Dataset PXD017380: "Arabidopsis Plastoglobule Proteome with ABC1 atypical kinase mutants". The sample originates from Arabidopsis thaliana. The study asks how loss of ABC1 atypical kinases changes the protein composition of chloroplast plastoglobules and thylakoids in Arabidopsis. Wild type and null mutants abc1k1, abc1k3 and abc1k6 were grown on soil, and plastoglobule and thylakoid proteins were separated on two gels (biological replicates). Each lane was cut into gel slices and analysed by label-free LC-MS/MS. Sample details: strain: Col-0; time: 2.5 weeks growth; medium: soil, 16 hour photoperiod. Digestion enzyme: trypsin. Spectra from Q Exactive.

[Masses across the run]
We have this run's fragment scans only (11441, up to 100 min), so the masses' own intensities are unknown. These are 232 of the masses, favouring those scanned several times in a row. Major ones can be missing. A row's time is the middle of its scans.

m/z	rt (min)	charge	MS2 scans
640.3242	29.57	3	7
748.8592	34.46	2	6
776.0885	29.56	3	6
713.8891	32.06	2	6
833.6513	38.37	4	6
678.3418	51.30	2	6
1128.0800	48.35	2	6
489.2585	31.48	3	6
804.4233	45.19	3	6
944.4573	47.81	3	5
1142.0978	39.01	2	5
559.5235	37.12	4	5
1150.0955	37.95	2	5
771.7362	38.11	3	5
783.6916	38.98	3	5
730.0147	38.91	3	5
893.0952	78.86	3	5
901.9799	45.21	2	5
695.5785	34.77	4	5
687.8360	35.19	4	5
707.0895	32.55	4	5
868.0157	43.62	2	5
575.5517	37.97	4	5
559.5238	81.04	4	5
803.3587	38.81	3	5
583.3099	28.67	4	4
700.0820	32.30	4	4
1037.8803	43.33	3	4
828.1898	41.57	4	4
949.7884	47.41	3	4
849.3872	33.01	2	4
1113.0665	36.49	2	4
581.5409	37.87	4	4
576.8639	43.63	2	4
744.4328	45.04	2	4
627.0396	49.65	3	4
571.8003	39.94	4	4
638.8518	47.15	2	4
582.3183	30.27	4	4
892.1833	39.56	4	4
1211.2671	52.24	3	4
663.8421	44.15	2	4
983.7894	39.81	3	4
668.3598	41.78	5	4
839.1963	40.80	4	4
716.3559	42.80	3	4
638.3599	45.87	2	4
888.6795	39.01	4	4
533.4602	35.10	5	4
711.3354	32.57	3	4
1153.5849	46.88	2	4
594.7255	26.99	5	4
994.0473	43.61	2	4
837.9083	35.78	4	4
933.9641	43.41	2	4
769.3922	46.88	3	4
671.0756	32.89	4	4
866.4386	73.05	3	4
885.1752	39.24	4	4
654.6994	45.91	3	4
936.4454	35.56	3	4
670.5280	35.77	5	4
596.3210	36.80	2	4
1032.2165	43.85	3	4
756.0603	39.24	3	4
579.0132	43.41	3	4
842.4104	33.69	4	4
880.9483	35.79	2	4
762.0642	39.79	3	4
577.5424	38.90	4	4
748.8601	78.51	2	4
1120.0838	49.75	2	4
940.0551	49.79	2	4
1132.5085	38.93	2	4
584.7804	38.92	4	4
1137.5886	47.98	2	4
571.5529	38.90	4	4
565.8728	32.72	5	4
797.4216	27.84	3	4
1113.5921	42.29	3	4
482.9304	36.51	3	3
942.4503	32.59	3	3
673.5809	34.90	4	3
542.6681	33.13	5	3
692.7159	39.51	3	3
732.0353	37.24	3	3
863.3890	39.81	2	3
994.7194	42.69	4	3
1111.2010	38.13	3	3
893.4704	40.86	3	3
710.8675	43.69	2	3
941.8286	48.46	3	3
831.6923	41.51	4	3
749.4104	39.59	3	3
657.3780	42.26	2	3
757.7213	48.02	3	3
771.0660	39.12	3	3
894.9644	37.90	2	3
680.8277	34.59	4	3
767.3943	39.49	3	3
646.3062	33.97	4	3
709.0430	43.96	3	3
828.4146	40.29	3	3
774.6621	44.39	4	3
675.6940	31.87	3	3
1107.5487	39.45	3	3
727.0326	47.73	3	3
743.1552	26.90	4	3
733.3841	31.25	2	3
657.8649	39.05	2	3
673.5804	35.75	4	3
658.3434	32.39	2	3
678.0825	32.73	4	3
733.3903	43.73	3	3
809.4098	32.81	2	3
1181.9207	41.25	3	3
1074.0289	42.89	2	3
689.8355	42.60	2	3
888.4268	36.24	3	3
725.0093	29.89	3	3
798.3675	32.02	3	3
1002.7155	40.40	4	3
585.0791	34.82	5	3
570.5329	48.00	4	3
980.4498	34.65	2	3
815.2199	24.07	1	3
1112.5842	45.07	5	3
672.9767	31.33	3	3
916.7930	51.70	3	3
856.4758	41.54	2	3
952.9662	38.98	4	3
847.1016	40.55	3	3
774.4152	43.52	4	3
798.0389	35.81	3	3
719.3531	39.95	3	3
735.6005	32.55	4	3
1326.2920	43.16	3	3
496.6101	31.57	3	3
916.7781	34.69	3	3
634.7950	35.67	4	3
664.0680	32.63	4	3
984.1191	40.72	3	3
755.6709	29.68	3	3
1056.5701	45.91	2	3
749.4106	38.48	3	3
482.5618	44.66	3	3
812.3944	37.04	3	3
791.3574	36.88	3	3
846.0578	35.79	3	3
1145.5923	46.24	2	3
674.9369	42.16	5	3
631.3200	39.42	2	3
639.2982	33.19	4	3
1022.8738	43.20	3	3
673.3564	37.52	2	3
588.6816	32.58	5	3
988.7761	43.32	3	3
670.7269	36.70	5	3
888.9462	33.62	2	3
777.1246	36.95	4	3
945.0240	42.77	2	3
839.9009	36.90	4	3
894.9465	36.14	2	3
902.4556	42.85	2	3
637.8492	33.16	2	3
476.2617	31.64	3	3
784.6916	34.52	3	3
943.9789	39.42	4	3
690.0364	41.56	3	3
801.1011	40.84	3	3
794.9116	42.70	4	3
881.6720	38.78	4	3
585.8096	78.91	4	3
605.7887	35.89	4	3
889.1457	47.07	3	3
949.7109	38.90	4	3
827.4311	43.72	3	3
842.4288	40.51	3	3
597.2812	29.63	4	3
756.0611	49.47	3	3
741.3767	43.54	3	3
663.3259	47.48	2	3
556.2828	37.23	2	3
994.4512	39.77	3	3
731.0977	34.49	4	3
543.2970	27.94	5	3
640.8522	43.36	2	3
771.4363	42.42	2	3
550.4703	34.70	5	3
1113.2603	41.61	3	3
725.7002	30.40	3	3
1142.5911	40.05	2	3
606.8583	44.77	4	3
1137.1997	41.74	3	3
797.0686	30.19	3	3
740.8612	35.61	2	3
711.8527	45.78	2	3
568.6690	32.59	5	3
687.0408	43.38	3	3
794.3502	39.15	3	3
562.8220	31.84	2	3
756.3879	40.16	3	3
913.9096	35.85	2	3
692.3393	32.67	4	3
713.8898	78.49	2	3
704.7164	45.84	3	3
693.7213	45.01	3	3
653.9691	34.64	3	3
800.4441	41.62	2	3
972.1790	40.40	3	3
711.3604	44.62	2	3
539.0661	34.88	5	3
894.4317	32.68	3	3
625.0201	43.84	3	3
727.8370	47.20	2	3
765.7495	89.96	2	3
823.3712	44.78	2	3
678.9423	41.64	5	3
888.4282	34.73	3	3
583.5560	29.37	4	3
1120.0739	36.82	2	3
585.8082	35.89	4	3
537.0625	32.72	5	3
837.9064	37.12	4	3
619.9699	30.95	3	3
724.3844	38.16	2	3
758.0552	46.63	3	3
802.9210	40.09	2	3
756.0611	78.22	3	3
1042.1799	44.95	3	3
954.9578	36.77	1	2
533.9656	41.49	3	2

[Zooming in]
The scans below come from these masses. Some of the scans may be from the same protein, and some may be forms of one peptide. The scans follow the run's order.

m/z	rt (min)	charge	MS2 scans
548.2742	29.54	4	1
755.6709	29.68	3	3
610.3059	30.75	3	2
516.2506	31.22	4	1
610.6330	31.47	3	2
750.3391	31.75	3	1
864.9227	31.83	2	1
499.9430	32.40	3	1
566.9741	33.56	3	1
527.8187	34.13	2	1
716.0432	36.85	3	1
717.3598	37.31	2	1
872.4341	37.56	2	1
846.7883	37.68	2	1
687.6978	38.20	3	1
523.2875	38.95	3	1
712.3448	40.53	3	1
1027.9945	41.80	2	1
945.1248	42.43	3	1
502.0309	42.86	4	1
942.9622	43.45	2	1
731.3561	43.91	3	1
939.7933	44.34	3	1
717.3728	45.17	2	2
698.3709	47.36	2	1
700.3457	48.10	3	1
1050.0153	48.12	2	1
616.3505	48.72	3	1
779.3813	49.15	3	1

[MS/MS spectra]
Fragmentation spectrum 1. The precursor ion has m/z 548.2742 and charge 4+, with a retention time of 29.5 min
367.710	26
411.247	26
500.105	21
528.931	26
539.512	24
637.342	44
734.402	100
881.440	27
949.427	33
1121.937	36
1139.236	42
Matched peaks:
411.247: y3
637.342: y5
734.402: y6
881.440: y7
949.427: y16-NH3(2+)
Likeliest peptide: KFGFVETQKEDM[Oxidation]PPEHVR [toss-up, 60%]
Source protein: Pre-mRNA-processing-splicing factor 8A (PRP8A, Q9SSD2) (or a close relative), if the peptide is right

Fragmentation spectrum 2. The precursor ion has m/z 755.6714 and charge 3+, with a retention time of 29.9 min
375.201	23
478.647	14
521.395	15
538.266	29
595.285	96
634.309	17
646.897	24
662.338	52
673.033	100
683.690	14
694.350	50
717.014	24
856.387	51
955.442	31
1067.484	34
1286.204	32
Matched peaks:
375.201: y3
538.266: y4
595.285: y5
694.350: y6
955.442: y8
856.387: b7
1067.484: b9
Likeliest peptide: YLTEHPDPNNENM[Oxidation]VGYNNK [very likely, 90%]
Source protein: Pre-mRNA-processing-splicing factor 8A (PRP8A, Q9SSD2)

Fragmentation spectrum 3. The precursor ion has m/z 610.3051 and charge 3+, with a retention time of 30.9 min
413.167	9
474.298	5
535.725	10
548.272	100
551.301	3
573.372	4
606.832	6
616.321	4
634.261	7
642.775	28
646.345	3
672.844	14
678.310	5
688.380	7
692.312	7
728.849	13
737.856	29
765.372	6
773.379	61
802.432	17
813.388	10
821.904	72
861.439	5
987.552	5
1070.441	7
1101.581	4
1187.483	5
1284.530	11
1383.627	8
Matched peaks:
474.298: y4
573.372: y5
688.380: y6
802.432: y7
987.552: y9
1101.581: y10
551.301: y10(2+)
737.856: y13(2+)
773.379: y14(2+)
821.904: y15(2+)
548.272: y15(3+)
678.310: b13(2+)
728.849: y13-H2O(2+)
813.388: y15-NH3(2+)
413.167: internal-PAED
Likeliest peptide: SVPAEDENGKNDVDVLK [near certain, 99%]
Source protein: Sister chromatid cohesion protein PDS5 homolog A (PDS5A, B6EUB3)

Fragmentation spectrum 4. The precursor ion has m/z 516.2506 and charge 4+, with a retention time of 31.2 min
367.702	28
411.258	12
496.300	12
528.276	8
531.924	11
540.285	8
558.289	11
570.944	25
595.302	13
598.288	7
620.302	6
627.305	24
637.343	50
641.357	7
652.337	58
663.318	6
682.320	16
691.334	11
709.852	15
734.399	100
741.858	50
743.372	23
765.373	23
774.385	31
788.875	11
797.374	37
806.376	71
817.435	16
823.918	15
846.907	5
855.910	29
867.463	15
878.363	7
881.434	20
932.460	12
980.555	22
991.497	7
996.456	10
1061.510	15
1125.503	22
Matched peaks:
540.285: y4
637.343: y5
734.399: y6
367.702: y6(2+)
881.434: y7
996.456: y8
1125.503: y9
627.305: y10(2+)
691.334: y11(2+)
741.858: y12(2+)
806.376: y13(2+)
855.910: y14(2+)
570.944: y14(3+)
817.435: y7-CH4SO
932.460: y8-CH4SO
1061.510: y9-CH4SO
595.302: y10-CH4SO(2+)
682.320: y11-H2O(2+)
709.852: y12-CH4SO(2+)
797.374: y13-H2O(2+)
823.918: y14-CH4SO(2+)
846.907: y14-H2O(2+)
663.318: b6-H2O
Likeliest peptide: FGFVETQKEDM[Oxidation]PPEHVR [near certain, 99%]
Source protein: Pre-mRNA-processing-splicing factor 8A (PRP8A, Q9SSD2) (or a close relative)

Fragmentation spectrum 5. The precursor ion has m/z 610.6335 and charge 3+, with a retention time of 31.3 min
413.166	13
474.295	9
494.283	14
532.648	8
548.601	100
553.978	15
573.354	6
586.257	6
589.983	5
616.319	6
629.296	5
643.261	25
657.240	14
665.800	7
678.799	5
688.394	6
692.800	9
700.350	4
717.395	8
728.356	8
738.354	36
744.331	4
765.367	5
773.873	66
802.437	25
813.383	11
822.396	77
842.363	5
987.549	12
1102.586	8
Compared with scan 3, this peptide measures about 0.99 Da heavier. Shared peaks include scan 3's y4, y6, y7 and y9. Moved by the same mass, divided by the ion's charge: scan 3's b13(2+) to 678.799, y10 to 1102.586, y13(2+) to 738.354, y14(2+) to 773.873, y15(2+) to 822.396.
Matched peaks:
474.295: y4
688.394: y6
802.437: y7
987.549: y9
494.283: y9(2+)
1102.586: y10
616.319: y11(2+)
738.354: y13(2+)
773.873: y14(2+)
822.396: y15(2+)
548.601: y15(3+)
678.799: b13(2+)
765.367: y14-NH3(2+)
813.383: y15-H2O(2+)
657.240: internal-PAEDEN[Deamidated]
Likeliest peptide: SVPAEDEN[Deamidated]GKNDVDVLK [near certain, 99%]
Source protein: Sister chromatid cohesion protein PDS5 homolog A (PDS5A, B6EUB3)

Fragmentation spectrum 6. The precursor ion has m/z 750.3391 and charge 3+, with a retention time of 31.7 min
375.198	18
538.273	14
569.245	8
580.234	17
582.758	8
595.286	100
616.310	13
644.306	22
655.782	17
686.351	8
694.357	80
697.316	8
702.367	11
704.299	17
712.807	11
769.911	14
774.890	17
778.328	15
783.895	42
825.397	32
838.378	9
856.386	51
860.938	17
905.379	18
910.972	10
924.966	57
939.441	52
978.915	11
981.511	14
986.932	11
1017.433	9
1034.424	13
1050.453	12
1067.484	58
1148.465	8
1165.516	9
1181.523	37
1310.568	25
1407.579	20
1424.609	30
Relative to scan 2, this peptide measures about 16.00 Da lighter. The peaks in common include scan 2's b7, b9, y3, y4, y5 and y6. Moved by the same mass: scan 2's y8 to 939.441.
Matched peaks:
375.198: y3
538.273: y4
595.286: y5
694.357: y6
825.397: y7
939.441: y8
697.316: y12(2+)
986.932: y17(2+)
644.306: b5
856.386: b7
1067.484: b9
1181.523: b10
1310.568: b11
655.782: b11(2+)
1424.609: b12
712.807: b12(2+)
778.328: b13(2+)
1165.516: y10-NH3
838.378: b7-H2O
1050.453: b9-NH3
582.758: b10-NH3(2+)
1407.579: b12-NH3
704.299: b12-NH3(2+)
616.310: a5
Likeliest peptide: YLTEHPDPNNENMVGYNNK [near certain, 99%]
Source protein: Pre-mRNA-processing-splicing factor 8A (PRP8A, Q9SSD2)

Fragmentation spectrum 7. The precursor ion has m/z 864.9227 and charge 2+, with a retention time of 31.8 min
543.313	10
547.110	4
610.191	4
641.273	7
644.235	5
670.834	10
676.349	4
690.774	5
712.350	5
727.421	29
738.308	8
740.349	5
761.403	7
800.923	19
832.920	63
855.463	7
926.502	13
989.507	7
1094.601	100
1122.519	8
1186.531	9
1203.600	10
Matched peaks:
543.313: y5
761.403: y7
989.507: y9
1203.600: y11
670.834: y12(2+)
641.273: b6
740.349: b7
1186.531: b11
676.349: b7-CH4SO
712.350: a7
832.920: p-CH4SO(2+)
Likeliest peptide: AAVM[Oxidation]HDVLDAM[Oxidation]PEGIK [very likely, 90%]
Source protein: Pre-mRNA-processing-splicing factor 8A (PRP8A, Q9SSD2)

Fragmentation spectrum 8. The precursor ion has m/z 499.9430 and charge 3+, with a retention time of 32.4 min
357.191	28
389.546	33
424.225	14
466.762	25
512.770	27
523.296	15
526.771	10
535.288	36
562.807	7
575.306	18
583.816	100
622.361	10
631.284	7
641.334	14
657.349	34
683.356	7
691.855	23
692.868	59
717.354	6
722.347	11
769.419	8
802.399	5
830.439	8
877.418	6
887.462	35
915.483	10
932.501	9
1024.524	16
Matched peaks:
932.501: y7
466.762: y7(2+)
535.288: y8(2+)
583.816: y9(2+)
389.546: y9(3+)
657.349: y10(2+)
692.868: y11(2+)
802.399: y6-NH3
915.483: y7-NH3
575.306: y9-NH3(2+)
526.771: b9-H2O(2+)
Likeliest peptide: IAFPHLYNNRPR [very likely, 90%]
Source protein: Pre-mRNA-processing-splicing factor 8A (PRP8A, Q9SSD2)

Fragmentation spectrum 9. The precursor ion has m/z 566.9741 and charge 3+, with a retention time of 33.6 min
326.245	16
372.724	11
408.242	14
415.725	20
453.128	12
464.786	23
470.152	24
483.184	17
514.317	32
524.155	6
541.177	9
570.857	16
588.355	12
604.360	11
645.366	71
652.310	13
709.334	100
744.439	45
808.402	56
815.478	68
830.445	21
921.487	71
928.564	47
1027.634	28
Matched peaks:
588.355: y5
645.366: y6
744.439: y7
372.724: y7(2+)
815.478: y8
408.242: y8(2+)
928.564: y9
464.786: y9(2+)
1027.634: y10
514.317: y10(2+)
570.857: y11(2+)
470.152: b4-H2O
326.245: internal-IVL
Likeliest peptide: EENDAIVLAVGSTKPR [very likely, 90%]
Source protein: Glutamate synthase 1 [NADH], chloroplastic (GLT1, Q9LV03)

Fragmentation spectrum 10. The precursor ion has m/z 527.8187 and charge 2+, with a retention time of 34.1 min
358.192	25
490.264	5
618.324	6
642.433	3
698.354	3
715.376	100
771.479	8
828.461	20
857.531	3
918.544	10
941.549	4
Matched peaks:
490.264: y4
618.324: y5
715.376: y6
358.192: y6(2+)
828.461: y7
941.549: y8
698.354: y6-NH3
Likeliest peptide: ILIPQSDLR [near certain, 99%]
Source protein: Pre-mRNA-processing-splicing factor 8A (PRP8A, Q9SSD2) (or a close relative)

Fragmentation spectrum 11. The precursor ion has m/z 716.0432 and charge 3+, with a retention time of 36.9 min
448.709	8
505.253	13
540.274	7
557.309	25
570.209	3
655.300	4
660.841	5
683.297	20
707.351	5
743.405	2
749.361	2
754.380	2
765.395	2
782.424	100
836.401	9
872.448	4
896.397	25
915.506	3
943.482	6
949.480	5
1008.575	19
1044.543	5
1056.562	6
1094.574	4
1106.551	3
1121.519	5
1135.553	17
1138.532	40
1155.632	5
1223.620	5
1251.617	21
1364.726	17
Matched peaks:
557.309: y5
782.424: y7
1008.575: y9
570.209: b5
683.297: b6
896.397: b8
448.709: b8(2+)
505.253: b9(2+)
1138.532: b10
1251.617: b11
1364.726: b12
540.274: y5-NH3
765.395: y7-NH3
1121.519: b10-NH3
655.300: a6
Likeliest peptide: HGC[Carbamidomethyl]TNIVNLELLPQPPSTR [very likely, 90%]
Source protein: Glutamate synthase 1 [NADH], chloroplastic (GLT1, Q9LV03)

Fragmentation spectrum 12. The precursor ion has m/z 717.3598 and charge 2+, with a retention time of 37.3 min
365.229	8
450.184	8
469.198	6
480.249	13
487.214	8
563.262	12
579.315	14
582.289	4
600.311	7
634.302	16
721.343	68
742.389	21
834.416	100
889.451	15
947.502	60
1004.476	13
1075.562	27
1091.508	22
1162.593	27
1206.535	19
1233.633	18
Matched peaks:
450.184: y3
563.262: y4
634.302: y5
721.343: y6
834.416: y7
947.502: y8
1075.562: y9
1162.593: y10
1233.633: y11
487.214: b5
582.289: b6-H2O
Likeliest peptide: AEASQIISALC[Carbamidomethyl]DR [near certain, 99%]
Source protein: Sister chromatid cohesion protein PDS5 homolog A (PDS5A, B6EUB3)

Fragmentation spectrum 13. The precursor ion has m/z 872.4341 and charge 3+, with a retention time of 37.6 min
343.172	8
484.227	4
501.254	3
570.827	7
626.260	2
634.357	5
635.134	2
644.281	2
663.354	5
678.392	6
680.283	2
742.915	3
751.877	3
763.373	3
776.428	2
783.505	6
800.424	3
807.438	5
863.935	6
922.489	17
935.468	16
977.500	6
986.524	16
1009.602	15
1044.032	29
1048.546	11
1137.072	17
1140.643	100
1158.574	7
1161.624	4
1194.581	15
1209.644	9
Matched peaks:
663.354: y6
776.428: y7
1140.643: y11
570.827: y11(2+)
678.392: y13(2+)
742.915: y14(2+)
807.438: y15(2+)
922.489: y17(2+)
1044.032: y19(2+)
1137.072: y20(2+)
1194.581: y21(2+)
626.260: b5-NH3
Likeliest peptide: LNDWNEVMEESKPGPLLTTQSAR [very likely, 90%]
Source protein: Glutamate synthase 1 [NADH], chloroplastic (GLT1, Q9LV03)

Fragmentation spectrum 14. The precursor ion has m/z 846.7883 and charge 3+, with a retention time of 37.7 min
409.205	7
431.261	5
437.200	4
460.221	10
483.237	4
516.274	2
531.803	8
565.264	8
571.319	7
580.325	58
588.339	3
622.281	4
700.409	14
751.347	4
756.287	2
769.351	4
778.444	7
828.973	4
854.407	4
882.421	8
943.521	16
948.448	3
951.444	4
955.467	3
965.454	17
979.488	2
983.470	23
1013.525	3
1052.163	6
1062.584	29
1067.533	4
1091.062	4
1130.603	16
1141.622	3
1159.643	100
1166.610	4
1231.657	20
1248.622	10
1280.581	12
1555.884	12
Matched peaks:
588.339: y5
1062.584: y9
531.803: y9(2+)
1159.643: y10
580.325: y10(2+)
1555.884: y14
778.444: y14(2+)
828.973: y15(2+)
769.351: b7
882.421: b8
983.470: b9
571.319: y5-NH3
1141.622: y10-H2O
437.200: b4-H2O
565.264: b5-H2O
622.281: b6-H2O
965.454: b9-H2O
1248.622: b12-H2O
700.409: internal-PPTLYK
Likeliest peptide: EPDLQGEITPVSLPPTLYKPSEK [very likely, 90%]
Source protein: Sister chromatid cohesion protein PDS5 homolog A (PDS5A, B6EUB3)

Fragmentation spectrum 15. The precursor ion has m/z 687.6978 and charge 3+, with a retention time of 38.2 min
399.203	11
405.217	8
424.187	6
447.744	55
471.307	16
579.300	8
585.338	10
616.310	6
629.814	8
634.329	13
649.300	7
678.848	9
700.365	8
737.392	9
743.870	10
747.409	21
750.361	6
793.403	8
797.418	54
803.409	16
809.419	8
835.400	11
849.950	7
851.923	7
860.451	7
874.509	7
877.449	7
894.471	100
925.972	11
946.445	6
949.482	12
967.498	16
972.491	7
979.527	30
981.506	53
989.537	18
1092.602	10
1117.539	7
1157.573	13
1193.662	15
Matched peaks:
585.338: y5
700.365: y6
797.418: y7
894.471: y8
447.744: y8(2+)
981.506: y9
634.329: b6
747.409: b7
967.498: b9
877.449: y8-NH3
616.310: b6-H2O
949.482: b9-H2O
405.217: internal-IAGY
424.187: internal-PPDN
649.300: internal-PPDNPQ
Likeliest peptide: TQIAGYLYGISPPDNPQVK [very likely, 90%]
Source protein: Pre-mRNA-processing-splicing factor 8A (PRP8A, Q9SSD2) (or a close relative)

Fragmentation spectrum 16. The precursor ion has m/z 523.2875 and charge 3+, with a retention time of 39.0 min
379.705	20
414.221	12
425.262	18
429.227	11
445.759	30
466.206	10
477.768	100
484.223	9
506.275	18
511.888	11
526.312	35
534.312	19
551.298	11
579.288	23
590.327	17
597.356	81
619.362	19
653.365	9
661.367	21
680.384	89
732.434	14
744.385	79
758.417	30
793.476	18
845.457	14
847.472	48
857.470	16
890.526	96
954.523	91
Matched peaks:
425.262: y3
526.312: y4
597.356: y5
744.385: y6
857.470: y7
954.523: y8
477.768: y8(2+)
534.312: y9(2+)
414.221: b3
680.384: y6-CH4SO
793.476: y7-CH4SO
890.526: y8-CH4SO
484.223: b4-NH3
Likeliest peptide: WNLSLPIM[Oxidation]ATLHR [near certain, 99%]
Source protein: Pre-mRNA-processing-splicing factor 8A (PRP8A, Q9SSD2)

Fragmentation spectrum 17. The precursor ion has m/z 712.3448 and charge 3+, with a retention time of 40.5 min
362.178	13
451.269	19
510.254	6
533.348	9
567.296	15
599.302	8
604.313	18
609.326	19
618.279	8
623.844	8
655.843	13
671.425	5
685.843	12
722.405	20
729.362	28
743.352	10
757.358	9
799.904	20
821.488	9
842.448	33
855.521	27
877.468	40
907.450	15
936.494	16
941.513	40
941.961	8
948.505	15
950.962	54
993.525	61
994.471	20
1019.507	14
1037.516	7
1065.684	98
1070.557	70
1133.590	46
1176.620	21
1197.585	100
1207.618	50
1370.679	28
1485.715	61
Matched peaks:
451.269: y3
729.362: y5
842.448: y6
941.513: y7
1070.557: y8
1207.618: y9
604.313: y9(2+)
1370.679: y10
685.843: y10(2+)
1485.715: y11
743.352: y11(2+)
799.904: y12(2+)
907.450: y14(2+)
950.962: y15(2+)
994.471: y16(2+)
941.961: y15-H2O(2+)
Likeliest peptide: FSSSQIDYHEVIYDLYR [near certain, 99%]
Source protein: Sister chromatid cohesion protein PDS5 homolog A (PDS5A, B6EUB3)

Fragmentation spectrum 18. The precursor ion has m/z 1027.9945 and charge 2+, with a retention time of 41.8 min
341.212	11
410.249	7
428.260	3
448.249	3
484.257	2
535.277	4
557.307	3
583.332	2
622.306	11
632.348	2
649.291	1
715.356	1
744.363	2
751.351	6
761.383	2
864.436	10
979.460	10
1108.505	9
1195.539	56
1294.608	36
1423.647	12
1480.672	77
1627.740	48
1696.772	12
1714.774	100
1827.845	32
Matched peaks:
535.277: y5
622.306: y6
751.351: y7
864.436: y8
979.460: y9
1108.505: y10
1195.539: y11
1294.608: y12
1423.647: y13
1480.672: y14
1627.740: y15
1714.774: y16
1827.845: y17
632.348: b6
761.383: b7
1696.772: y16-H2O
557.307: b5-H2O
744.363: b7-NH3
Likeliest peptide: NILSFGEVSEDLESSSVDK [near certain, 99%]
Source protein: Sister chromatid cohesion protein PDS5 homolog A (PDS5A, B6EUB3)

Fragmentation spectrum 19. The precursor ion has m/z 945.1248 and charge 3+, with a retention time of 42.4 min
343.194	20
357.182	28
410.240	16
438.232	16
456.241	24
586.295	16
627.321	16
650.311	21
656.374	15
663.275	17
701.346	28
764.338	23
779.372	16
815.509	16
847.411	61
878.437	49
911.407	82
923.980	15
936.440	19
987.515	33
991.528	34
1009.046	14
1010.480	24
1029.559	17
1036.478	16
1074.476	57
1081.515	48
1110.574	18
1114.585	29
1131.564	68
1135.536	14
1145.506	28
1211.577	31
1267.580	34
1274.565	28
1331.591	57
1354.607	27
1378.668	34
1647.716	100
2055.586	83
Matched peaks:
764.338: y7
911.407: y8
1074.476: y9
1145.506: y10
1274.565: y11
1331.591: y12
1647.716: y16
357.182: b3
456.241: b4
586.295: y6-CH4SO
847.411: y8-CH4SO
1010.480: y9-CH4SO
1081.515: y10-CH4SO
1267.580: y12-CH4SO
1354.607: y13-CH4SO
438.232: b4-H2O
Likeliest peptide: ENIVIGNVALYGATSGEAYFNGM[Oxidation]AAER [very likely, 90%]
Source protein: Glutamate synthase 1 [NADH], chloroplastic (GLT1, Q9LV03)

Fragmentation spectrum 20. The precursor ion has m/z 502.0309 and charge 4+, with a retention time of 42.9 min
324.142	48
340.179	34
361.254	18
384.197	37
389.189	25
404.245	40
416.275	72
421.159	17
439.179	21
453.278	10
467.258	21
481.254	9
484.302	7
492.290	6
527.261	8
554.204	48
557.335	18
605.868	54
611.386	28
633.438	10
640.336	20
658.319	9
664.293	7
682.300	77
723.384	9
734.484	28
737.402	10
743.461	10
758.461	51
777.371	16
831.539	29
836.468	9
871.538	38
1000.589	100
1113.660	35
Matched peaks:
611.386: y5
758.461: y6
871.538: y7
1000.589: y8
1113.660: y9
557.335: y9(2+)
605.868: y10(2+)
404.245: y10(3+)
324.142: b2
439.179: b3
554.204: b4
682.300: b5
492.290: y8-NH3(2+)
421.159: b3-H2O
664.293: b5-H2O
777.371: b6-H2O
389.189: b6-H2O(2+)
527.261: internal-EIFH
737.402: internal-PIEIFH
Likeliest peptide: HWDDKIPIEIFHLTLK [near certain, 99%]
Source protein: Sister chromatid cohesion protein PDS5 homolog A (PDS5A, B6EUB3)

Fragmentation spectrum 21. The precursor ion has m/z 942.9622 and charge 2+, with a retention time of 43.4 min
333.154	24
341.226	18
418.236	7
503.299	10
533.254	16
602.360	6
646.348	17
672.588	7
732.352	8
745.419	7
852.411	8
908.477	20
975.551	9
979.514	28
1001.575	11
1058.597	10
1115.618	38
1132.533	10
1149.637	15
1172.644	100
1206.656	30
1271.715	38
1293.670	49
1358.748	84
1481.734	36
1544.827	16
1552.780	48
Matched peaks:
418.236: y4
533.254: y5
646.348: y6
745.419: y7
908.477: y8
979.514: y9
1149.637: y11
1206.656: y12
1293.670: y13
1481.734: y15
1552.780: y16
333.154: b3
732.352: y15-H2O(2+)
Likeliest peptide: NFAAGMSGGIAYVLDVDGK [near certain, 99%]
Source protein: Glutamate synthase 1 [NADH], chloroplastic (GLT1, Q9LV03)

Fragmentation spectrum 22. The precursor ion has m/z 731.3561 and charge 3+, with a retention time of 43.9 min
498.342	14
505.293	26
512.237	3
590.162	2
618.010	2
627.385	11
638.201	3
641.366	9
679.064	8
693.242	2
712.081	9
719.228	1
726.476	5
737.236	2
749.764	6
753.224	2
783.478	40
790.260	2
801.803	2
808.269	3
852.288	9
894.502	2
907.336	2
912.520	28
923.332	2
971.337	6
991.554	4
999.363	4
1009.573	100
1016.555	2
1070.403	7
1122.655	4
Matched peaks:
498.342: y4
627.385: y5
783.478: y7
912.520: y8
1009.573: y9
505.293: y9(2+)
1122.655: y10
852.288: b7
999.363: b8
1070.403: b9
894.502: y8-H2O
991.554: y9-H2O
512.237: internal-PEGVE
Likeliest peptide: VYDDEDDFALPEGVEPLLR [very likely, 90%]
Source protein: Pre-mRNA-processing-splicing factor 8A (PRP8A, Q9SSD2)

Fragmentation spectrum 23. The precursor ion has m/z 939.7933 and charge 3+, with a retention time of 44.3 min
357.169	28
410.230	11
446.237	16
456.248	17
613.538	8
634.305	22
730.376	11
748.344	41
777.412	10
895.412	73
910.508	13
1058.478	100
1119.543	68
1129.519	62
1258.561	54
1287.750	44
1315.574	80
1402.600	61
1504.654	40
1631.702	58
Compared with scan 19, this peptide measures about 15.99 Da lighter. Recurring here: scan 19's b4. Moved by the same mass: that scan's y7 to 748.344, y8 to 895.412, y9 to 1058.478, y10 to 1129.519, y11 to 1258.561.
Matched peaks:
446.237: y4
634.305: y6
748.344: y7
895.412: y8
1058.478: y9
1129.519: y10
1258.561: y11
1315.574: y12
1402.600: y13
1631.702: y16
456.248: b4
910.508: b9
Likeliest peptide: ENIVIGNVALYGATSGEAYFNGMAAER [very likely, 90%]
Source protein: Glutamate synthase 1 [NADH], chloroplastic (GLT1, Q9LV03)

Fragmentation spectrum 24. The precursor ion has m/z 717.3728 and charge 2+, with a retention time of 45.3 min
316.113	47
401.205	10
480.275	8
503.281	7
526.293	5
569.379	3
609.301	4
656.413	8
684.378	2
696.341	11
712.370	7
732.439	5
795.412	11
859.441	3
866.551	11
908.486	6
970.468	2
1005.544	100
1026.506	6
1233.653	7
Matched peaks:
609.301: y4
696.341: y5
795.412: y6
908.486: y7
1005.544: y8
503.281: y8(2+)
1233.653: y10
316.113: b3
712.370: internal-PLVSEW
Likeliest peptide: AEDIPLVSEWFK [near certain, 99%]
Source protein: Pre-mRNA-processing-splicing factor 8A (PRP8A, Q9SSD2)

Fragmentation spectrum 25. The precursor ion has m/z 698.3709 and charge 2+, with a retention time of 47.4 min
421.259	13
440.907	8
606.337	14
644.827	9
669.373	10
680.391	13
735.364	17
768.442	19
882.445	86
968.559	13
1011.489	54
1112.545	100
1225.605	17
Matched peaks:
421.259: y3
606.337: y5
735.364: y6
882.445: y7
1011.489: y8
1112.545: y9
1225.605: y10
Likeliest peptide: GILTEFENAVFR [near certain, 99%]
Source protein: Exocyst subunit Exo70 family protein (AT9943_LOCUS3864, A0A7G2E4G3)

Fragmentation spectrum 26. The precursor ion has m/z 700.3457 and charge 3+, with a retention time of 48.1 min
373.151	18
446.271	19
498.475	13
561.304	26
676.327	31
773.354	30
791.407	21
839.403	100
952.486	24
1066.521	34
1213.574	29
Matched peaks:
446.271: y3
561.304: y4
676.327: y5
839.403: y6
952.486: y7
1066.521: y8
1213.574: y9
773.354: b7
Likeliest peptide: ATEPQM[Oxidation]VLFNIYDDWLK [near certain, 99%]
Source protein: Pre-mRNA-processing-splicing factor 8A (PRP8A, Q9SSD2)

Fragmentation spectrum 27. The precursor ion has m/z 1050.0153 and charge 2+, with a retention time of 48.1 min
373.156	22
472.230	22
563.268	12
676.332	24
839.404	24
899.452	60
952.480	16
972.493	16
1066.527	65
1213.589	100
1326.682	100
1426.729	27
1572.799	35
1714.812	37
Same neutral mass as scan 26, in a different charge state and at about the same time. Shared peaks include that scan's y5, y6, y7, y8 and y9.
Matched peaks:
676.332: y5
839.404: y6
952.480: y7
1066.527: y8
1213.589: y9
1326.682: y10
1572.799: y12
899.452: y14(2+)
373.156: internal-PQM[Oxidation]
Likeliest peptide: ATEPQM[Oxidation]VLFNIYDDWLK [near certain, 99%]
Source protein: Pre-mRNA-processing-splicing factor 8A (PRP8A, Q9SSD2)

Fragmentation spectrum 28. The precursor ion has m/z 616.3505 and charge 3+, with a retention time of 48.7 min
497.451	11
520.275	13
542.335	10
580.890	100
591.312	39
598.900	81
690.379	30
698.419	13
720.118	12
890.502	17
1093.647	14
Matched peaks:
520.275: y5
591.312: y6
690.379: y7
890.502: y9
Likeliest peptide: FGVLVAQLESIVASASQK [toss-up, 60%]
Source protein: Protein SWEETIE (SWEETIE, F4HRS2), if the peptide is right

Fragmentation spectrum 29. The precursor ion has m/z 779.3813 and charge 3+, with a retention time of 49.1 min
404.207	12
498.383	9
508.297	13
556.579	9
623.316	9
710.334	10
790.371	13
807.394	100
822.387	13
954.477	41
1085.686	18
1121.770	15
Matched peaks:
508.297: y4
623.316: y5
710.334: y6
807.394: y7
404.207: y7(2+)
954.477: y8
822.387: b7
790.371: y7-NH3
Likeliest peptide: SDTIEYILC[Carbamidomethyl]SSLFPSDFSVR [very likely, 90%]
Source protein: Sister chromatid cohesion protein PDS5 homolog A (PDS5A, B6EUB3)

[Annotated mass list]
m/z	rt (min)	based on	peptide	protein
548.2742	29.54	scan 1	KFGFVETQKEDM[Oxidation]PPEHVR (uncertain)	PRP8A (or a close relative), if the peptide is right
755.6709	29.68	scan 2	YLTEHPDPNNENM[Oxidation]VGYNNK	PRP8A
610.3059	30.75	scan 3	SVPAEDENGKNDVDVLK	PDS5A
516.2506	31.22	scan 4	FGFVETQKEDM[Oxidation]PPEHVR	PRP8A (or a close relative)
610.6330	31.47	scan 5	SVPAEDEN[Deamidated]GKNDVDVLK	PDS5A
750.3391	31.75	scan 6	YLTEHPDPNNENMVGYNNK	PRP8A
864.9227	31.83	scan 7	AAVM[Oxidation]HDVLDAM[Oxidation]PEGIK	PRP8A
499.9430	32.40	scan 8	IAFPHLYNNRPR	PRP8A
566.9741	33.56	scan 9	EENDAIVLAVGSTKPR	GLT1
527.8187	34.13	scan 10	ILIPQSDLR	PRP8A (or a close relative)
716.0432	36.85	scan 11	HGC[Carbamidomethyl]TNIVNLELLPQPPSTR	GLT1
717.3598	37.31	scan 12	AEASQIISALC[Carbamidomethyl]DR	PDS5A
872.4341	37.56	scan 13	LNDWNEVMEESKPGPLLTTQSAR	GLT1
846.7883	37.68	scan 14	EPDLQGEITPVSLPPTLYKPSEK	PDS5A
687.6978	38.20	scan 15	TQIAGYLYGISPPDNPQVK	PRP8A (or a close relative)
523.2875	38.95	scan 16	WNLSLPIM[Oxidation]ATLHR	PRP8A
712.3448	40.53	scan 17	FSSSQIDYHEVIYDLYR	PDS5A
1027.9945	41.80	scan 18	NILSFGEVSEDLESSSVDK	PDS5A
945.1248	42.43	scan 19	ENIVIGNVALYGATSGEAYFNGM[Oxidation]AAER	GLT1
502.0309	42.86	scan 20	HWDDKIPIEIFHLTLK	PDS5A
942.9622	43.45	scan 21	NFAAGMSGGIAYVLDVDGK	GLT1
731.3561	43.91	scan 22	VYDDEDDFALPEGVEPLLR	PRP8A
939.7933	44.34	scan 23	ENIVIGNVALYGATSGEAYFNGMAAER	GLT1
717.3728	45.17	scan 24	AEDIPLVSEWFK	PRP8A
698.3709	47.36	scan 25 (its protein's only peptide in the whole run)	GILTEFENAVFR	Exocyst subunit Exo70 family protein (A0A7G2E4G3) (rests on one peptide)
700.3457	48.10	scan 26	ATEPQM[Oxidation]VLFNIYDDWLK	PRP8A
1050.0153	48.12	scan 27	ATEPQM[Oxidation]VLFNIYDDWLK	PRP8A
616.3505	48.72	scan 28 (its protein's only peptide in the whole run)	FGVLVAQLESIVASASQK (uncertain)	SWEETIE, if the peptide is right (rests on one peptide)
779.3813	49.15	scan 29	SDTIEYILC[Carbamidomethyl]SSLFPSDFSVR	PDS5A

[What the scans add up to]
- Scans 2, 4, 6, 7, 8, 10, 15, 16, 22, 24, 26 and 27: 10 peptides of Pre-mRNA-processing-splicing factor 8A (PRP8A, Q9SSD2). These scans cover residues 75-91, 251-263, 337-348, 394-412, 444-455, 710-725, 1136-1154, 1357-1365, 1933-1949 and 2146-2164 of its 2359 residues. 3 of the peptides could also come from a close relative. Scan 1 may belong here too.
- Scans 3, 5, 12, 14, 17, 18, 20 and 29: 7 peptides of Sister chromatid cohesion protein PDS5 homolog A (PDS5A, B6EUB3). These scans cover residues 241-257, 341-353, 446-465, 832-850, 867-882, 1067-1089 and 1170-1186 of its 1605 residues.
- Scans 9, 11, 13, 19, 21 and 23: 5 peptides of Glutamate synthase 1 [NADH], chloroplastic (GLT1, Q9LV03). These scans cover residues 1486-1512, 1549-1567, 1722-1744, 1932-1947 and 2010-2028 of its 2208 residues.